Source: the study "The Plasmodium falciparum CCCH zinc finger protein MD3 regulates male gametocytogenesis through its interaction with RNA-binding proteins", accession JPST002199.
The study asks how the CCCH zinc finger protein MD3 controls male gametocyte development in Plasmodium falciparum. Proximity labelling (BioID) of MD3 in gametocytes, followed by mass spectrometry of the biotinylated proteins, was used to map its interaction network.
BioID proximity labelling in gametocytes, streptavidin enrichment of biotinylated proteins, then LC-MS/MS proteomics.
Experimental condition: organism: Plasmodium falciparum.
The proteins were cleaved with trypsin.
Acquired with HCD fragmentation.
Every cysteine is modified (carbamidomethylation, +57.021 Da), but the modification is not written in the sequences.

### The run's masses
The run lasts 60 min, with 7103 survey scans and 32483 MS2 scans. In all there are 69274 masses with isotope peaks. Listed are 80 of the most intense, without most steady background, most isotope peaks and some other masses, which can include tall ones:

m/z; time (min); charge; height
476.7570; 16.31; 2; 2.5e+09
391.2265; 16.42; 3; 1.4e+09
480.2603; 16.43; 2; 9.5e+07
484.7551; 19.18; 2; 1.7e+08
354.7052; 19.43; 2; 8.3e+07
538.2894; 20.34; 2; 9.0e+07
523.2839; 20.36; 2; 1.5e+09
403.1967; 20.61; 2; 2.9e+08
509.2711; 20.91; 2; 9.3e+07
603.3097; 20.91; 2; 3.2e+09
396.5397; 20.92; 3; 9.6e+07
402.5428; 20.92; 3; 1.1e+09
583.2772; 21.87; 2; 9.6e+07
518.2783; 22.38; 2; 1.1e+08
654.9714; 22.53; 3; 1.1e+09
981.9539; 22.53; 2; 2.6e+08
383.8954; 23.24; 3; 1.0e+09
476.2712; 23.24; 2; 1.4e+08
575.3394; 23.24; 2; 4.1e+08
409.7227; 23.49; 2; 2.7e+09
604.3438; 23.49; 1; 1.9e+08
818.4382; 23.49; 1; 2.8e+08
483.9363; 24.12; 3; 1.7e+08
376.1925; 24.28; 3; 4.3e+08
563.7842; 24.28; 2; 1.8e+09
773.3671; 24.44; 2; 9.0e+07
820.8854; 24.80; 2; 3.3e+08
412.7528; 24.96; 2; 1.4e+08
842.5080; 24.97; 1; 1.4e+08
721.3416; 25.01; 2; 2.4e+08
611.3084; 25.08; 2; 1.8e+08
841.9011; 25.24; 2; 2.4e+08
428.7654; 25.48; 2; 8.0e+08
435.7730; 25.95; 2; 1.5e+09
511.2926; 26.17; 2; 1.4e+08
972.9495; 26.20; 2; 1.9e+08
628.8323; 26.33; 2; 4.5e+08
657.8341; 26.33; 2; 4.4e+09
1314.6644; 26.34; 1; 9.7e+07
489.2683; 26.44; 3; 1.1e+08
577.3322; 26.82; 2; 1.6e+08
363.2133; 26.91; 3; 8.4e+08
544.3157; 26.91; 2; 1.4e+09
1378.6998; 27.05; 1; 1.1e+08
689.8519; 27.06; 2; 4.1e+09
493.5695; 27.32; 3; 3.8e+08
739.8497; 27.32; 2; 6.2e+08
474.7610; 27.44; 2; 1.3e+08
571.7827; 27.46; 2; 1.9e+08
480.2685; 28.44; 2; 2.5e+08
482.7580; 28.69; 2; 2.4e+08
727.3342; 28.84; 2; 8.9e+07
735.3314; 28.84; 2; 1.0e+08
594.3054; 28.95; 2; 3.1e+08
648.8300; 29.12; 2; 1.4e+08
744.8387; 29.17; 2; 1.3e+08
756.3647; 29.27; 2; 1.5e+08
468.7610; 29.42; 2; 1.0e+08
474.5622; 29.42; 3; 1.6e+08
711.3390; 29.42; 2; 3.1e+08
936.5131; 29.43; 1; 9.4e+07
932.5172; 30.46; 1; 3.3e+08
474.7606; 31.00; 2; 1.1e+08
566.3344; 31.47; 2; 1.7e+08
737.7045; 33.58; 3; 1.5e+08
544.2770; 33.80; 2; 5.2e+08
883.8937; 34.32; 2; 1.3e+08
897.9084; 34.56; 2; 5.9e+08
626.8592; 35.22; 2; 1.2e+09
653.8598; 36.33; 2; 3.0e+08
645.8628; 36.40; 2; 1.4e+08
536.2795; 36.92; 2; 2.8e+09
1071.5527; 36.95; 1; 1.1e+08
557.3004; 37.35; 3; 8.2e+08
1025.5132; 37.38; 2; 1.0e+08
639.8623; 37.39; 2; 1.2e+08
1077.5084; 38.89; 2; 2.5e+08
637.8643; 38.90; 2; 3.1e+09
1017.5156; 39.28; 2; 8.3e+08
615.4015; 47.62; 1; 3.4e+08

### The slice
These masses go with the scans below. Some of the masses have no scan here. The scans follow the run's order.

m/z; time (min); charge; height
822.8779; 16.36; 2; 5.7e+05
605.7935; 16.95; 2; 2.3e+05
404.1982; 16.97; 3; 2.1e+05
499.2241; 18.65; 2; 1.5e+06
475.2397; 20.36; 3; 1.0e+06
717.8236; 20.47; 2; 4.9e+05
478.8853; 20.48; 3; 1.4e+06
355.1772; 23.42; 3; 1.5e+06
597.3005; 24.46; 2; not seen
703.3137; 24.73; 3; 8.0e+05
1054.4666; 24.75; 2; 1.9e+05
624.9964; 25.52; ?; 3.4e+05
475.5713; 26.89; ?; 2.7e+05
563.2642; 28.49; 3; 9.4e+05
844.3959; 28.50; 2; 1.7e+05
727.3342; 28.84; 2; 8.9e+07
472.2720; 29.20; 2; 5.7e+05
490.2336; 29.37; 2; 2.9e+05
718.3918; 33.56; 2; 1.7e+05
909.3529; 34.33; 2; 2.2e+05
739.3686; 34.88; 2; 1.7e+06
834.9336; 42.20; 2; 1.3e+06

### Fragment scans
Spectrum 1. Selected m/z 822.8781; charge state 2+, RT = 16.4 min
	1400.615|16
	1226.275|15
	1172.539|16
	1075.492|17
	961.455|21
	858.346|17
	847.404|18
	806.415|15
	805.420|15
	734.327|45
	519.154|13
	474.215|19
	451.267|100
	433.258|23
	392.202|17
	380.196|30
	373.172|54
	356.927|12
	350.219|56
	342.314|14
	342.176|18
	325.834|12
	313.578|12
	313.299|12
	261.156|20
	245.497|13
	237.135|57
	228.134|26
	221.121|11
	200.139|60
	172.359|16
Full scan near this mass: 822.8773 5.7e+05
Candidate sequences:
* NLNNNNNINNNMNK, probability 99%
Annotation:
200.14,a2
228.13,b2
261.16,y2
342.18,b3
392.20,y3
734.33,y6
847.40,y7
961.46,y8
1075.49,y9
1400.62,y12-NH3

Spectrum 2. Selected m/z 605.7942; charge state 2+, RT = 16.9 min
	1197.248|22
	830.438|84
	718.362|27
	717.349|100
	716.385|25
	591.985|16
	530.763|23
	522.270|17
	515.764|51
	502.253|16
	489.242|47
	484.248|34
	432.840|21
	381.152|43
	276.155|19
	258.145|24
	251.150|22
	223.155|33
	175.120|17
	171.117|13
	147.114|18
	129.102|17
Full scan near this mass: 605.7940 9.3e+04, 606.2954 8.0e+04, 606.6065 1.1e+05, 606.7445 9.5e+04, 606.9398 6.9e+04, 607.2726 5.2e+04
Candidate sequences:
* NEHIIDEANR, probability 99%
Annotation:
175.12,y1
223.16,int HI-CO
251.15,int HI
381.15,b3
484.25,y8^2
489.24,y4
717.35,y6
830.44,y7

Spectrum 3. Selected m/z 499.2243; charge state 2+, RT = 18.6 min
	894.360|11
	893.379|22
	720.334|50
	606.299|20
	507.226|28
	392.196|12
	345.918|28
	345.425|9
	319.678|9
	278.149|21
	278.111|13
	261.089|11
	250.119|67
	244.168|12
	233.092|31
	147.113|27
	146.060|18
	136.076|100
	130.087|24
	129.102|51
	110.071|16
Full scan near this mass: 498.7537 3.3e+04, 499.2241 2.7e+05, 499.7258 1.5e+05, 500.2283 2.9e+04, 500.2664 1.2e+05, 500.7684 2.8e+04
Candidate sequences:
* NYNVDNMK, probability 99%
Annotation:
129.10,y1-H2O
130.09,y1-NH3
136.08,imm Y
147.11,y1
250.12,a2
261.09,b2-NH3
278.11,b2
278.15,y2
392.20,y3
507.23,y4
606.30,y5
720.33,y6

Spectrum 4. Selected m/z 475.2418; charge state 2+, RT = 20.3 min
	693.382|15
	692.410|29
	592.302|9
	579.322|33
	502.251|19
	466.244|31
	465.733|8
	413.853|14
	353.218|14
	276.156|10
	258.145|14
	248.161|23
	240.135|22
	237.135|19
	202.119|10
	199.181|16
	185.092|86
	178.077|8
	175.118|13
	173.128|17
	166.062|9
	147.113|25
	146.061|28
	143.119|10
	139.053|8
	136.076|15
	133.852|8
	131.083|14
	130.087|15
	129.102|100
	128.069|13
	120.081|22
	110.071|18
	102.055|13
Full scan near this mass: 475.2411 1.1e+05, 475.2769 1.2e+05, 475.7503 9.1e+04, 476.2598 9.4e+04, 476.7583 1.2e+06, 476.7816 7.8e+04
Candidate sequences: unknown

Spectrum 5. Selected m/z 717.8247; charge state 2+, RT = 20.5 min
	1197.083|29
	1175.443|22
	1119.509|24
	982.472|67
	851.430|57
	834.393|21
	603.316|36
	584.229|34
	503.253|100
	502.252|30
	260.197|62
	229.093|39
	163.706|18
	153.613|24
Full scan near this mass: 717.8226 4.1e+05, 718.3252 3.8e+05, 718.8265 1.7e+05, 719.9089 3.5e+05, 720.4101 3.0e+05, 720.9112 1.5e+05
Candidate sequences:
* NNSHMTFNNDIK, probability 99%
Annotation:
229.09,b2
260.20,y2
584.23,b5
603.32,y5
834.39,y7-NH3
851.43,y7
982.47,y8
1119.51,y9
1175.44,b10

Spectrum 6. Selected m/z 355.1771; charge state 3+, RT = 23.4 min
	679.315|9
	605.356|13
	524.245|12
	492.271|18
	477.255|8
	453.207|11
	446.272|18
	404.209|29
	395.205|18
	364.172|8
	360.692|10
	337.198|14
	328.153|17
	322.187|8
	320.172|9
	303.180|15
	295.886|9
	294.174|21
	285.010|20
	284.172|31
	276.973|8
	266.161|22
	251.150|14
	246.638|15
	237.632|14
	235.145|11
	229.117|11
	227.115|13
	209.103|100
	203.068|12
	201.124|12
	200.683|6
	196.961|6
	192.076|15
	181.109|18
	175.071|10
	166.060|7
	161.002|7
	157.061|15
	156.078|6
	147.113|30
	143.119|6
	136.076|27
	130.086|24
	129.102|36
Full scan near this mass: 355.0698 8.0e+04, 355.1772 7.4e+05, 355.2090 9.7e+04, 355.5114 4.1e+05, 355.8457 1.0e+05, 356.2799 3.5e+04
Candidate sequences: not identified

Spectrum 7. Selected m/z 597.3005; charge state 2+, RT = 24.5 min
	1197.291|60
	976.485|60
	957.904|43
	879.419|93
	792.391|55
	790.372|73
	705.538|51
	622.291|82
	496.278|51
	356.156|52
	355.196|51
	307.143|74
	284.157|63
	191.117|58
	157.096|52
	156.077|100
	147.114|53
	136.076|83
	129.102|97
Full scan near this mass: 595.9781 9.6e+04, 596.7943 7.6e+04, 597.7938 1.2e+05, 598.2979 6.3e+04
Candidate sequences: not identified

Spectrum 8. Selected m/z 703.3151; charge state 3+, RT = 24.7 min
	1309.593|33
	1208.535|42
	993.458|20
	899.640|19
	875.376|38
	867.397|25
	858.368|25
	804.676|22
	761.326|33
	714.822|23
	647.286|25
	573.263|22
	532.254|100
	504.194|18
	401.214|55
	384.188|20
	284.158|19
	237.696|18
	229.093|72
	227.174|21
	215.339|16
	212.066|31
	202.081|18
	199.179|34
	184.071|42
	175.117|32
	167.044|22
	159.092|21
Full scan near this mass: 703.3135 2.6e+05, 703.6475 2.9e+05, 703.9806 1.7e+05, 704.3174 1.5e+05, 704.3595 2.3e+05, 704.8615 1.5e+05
Candidate sequences:
* NNFTNAHTGYLNNDMPER, probability 99%
Annotation:
175.12,y1
212.07,b2-NH3
229.09,b2
384.19,y3-NH3
401.21,y3
532.25,y4
647.29,y5
714.82,y12-H2O^2
761.33,y6
858.37,y15-NH3^2
875.38,y7
1208.54,y10
1309.59,y11

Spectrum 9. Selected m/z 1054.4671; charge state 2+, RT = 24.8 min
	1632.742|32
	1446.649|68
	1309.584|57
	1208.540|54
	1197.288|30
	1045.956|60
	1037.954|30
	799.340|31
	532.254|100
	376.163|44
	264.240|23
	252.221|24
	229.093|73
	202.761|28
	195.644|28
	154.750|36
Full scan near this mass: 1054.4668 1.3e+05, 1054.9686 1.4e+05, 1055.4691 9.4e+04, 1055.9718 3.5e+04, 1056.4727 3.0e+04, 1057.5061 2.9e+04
The same neutral mass as scan 8, in a different charge state and at about the same time. The peaks in common include scan 8's b2, y4, y10 and y11.
Candidate sequences:
* NNFTNAHTGYLNNDMPER, probability 90%
Annotation:
229.09,b2
376.16,b3
532.25,y4
799.34,b7
1045.96,p-NH3^2
1208.54,y10
1309.58,y11
1446.65,y12

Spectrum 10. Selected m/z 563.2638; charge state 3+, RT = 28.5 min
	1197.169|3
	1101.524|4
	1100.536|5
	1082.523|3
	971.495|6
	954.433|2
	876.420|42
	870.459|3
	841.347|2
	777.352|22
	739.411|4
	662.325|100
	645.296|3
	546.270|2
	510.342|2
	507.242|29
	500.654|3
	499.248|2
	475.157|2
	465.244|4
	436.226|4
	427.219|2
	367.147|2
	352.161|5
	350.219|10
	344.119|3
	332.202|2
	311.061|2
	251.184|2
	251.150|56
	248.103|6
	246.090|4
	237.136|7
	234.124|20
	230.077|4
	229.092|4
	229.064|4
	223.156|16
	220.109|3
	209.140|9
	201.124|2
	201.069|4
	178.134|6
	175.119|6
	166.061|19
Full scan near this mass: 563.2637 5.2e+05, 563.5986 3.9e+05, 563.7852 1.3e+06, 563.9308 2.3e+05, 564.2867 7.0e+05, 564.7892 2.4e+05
Candidate sequences:
* MNNDIETMNDHLLK, probability 90%
Annotation:
229.06,b2-NH3
246.09,b2
427.22,y7-NH3^2
475.16,b4
510.34,y4
739.41,y6
870.46,y7
971.50,y8
1082.52,y9-H2O
1100.54,y9
Apparently also in the isolation window: LHVDPENFR [z=2] - y1 175.12, b2 251.15, b3 350.22, y3 436.23, b4 465.24, y5 662.33, y6 777.35, y7 876.42

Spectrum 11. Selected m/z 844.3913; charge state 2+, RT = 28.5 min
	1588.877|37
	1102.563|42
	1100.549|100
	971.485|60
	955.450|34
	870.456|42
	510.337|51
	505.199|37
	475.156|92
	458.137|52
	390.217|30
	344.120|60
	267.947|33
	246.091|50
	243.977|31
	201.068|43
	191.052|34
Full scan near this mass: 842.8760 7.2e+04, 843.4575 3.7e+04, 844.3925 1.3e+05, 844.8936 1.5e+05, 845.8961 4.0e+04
Same neutral mass as scan 10, in a different charge state and at about the same time. The peaks in common include that scan's b2, b4, y4, y7, y8 and y9.
Candidate sequences:
* MNNDIETMNDHLLK, probability 90%
Annotation:
246.09,b2
344.12,int NND
458.14,b4-NH3
475.16,b4
510.34,y4
870.46,y7
971.49,y8
1100.55,y9

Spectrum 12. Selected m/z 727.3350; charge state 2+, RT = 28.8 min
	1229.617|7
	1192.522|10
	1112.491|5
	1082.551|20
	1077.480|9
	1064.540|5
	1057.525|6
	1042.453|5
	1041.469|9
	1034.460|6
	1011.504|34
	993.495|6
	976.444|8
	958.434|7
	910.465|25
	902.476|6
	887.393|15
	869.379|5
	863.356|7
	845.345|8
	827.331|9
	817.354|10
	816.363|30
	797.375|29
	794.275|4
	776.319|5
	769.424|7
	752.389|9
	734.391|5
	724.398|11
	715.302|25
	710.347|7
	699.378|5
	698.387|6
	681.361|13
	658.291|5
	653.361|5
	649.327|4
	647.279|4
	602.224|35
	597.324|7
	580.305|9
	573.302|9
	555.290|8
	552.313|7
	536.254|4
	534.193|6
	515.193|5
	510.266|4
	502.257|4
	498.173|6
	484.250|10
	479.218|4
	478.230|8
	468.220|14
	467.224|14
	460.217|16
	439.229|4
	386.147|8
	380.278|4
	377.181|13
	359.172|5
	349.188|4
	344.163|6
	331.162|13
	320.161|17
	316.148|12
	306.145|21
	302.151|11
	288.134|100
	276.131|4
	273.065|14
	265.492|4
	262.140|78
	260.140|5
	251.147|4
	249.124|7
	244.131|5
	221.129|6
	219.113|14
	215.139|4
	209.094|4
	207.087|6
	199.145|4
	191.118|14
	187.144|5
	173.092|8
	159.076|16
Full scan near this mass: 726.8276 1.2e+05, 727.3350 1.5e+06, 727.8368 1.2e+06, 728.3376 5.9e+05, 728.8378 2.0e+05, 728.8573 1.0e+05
Candidate sequences: no reliable match

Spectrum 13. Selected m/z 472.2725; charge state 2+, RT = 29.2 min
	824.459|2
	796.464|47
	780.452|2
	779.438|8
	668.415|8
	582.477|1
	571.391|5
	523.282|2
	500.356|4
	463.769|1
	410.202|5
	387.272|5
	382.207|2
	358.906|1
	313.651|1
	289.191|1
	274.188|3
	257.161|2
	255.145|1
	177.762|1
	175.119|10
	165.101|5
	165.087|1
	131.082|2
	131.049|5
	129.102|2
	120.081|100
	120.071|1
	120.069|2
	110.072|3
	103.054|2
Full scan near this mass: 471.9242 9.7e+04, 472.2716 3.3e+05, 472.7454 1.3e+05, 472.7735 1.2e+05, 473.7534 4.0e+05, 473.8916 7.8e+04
Candidate sequences:
* FYVLFVR, probability 60%
* FYVLVFR, probability 35%
Annotation (first sequence):
120.08,imm F
175.12,y1
257.16,y2-NH3
274.19,y2
382.21,a3
410.20,b3
463.77,p-NH3^2
523.28,b4
779.44,y6-NH3
796.46,y6

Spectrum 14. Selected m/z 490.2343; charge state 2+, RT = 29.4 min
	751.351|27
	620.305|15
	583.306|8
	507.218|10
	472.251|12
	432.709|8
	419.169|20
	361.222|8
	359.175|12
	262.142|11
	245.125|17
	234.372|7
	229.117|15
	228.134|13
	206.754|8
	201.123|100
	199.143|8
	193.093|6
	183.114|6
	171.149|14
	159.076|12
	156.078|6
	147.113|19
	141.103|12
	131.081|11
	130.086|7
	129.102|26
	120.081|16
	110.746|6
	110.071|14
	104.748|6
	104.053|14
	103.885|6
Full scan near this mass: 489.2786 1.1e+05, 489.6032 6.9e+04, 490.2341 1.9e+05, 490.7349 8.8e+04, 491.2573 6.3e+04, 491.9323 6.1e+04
Candidate sequences:
* DIMLNMDK, probability 99%
Annotation:
104.05,imm M
129.10,y1-H2O
130.09,y1-NH3
147.11,y1
201.12,a2
228.13,int LN
229.12,b2
262.14,y2
359.18,int MLN
507.22,y4
620.31,y5
751.35,y6

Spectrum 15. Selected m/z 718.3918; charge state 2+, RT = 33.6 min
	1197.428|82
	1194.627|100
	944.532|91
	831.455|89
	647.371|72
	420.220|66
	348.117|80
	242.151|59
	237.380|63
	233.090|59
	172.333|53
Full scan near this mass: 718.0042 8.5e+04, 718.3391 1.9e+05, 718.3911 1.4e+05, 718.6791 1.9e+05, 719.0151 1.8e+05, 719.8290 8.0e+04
Candidate sequences:
* LQSYLTENNLLK, probability 90%
Annotation:
242.15,b2
831.46,y7
944.53,y8
1194.63,y10

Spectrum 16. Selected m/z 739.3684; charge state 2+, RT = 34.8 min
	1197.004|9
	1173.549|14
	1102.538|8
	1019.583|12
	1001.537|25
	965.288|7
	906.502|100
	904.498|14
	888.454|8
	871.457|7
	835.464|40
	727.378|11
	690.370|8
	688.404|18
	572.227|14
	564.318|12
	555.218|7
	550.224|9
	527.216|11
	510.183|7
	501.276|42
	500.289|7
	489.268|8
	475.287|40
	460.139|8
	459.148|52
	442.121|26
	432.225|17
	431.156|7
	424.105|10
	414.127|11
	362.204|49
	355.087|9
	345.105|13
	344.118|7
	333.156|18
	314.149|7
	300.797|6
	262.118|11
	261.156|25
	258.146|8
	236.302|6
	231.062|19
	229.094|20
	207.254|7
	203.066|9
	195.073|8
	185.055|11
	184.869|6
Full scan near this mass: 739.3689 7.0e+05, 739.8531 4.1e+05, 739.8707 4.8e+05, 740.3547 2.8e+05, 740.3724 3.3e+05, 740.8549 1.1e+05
Candidate sequences:
* DDNNIAFNVLTNK, probability 99%
Annotation:
203.07,a2
229.09,int NN
231.06,b2
261.16,y2
262.12,int FN
333.16,int AFN
344.12,int DNN
345.11,b3
362.20,y3
431.16,a4
432.23,int AFNV
442.12,b4-NH3
459.15,b4
475.29,y4
572.23,b5
688.40,y6
835.46,y7
906.50,y8
1019.58,y9

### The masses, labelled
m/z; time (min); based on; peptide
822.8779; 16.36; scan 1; NLNNNNNINNNMNK
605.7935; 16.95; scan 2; NEHIIDEANR
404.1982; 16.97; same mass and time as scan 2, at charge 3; NEHIIDEANR
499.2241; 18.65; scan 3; NYNVDNMK
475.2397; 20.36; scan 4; no label
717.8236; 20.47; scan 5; NNSHMTFNNDIK
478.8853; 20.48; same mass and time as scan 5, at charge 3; NNSHMTFNNDIK
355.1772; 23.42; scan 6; no label
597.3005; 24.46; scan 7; no label
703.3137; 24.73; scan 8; NNFTNAHTGYLNNDMPER
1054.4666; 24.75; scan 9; NNFTNAHTGYLNNDMPER
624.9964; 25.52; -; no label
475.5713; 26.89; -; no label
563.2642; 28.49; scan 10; MNNDIETMNDHLLK
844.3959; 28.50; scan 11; MNNDIETMNDHLLK
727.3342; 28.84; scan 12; no label
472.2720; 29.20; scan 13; FYVLFVR (uncertain)
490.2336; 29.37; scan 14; DIMLNMDK
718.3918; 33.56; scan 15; LQSYLTENNLLK
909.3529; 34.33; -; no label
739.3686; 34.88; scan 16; DDNNIAFNVLTNK
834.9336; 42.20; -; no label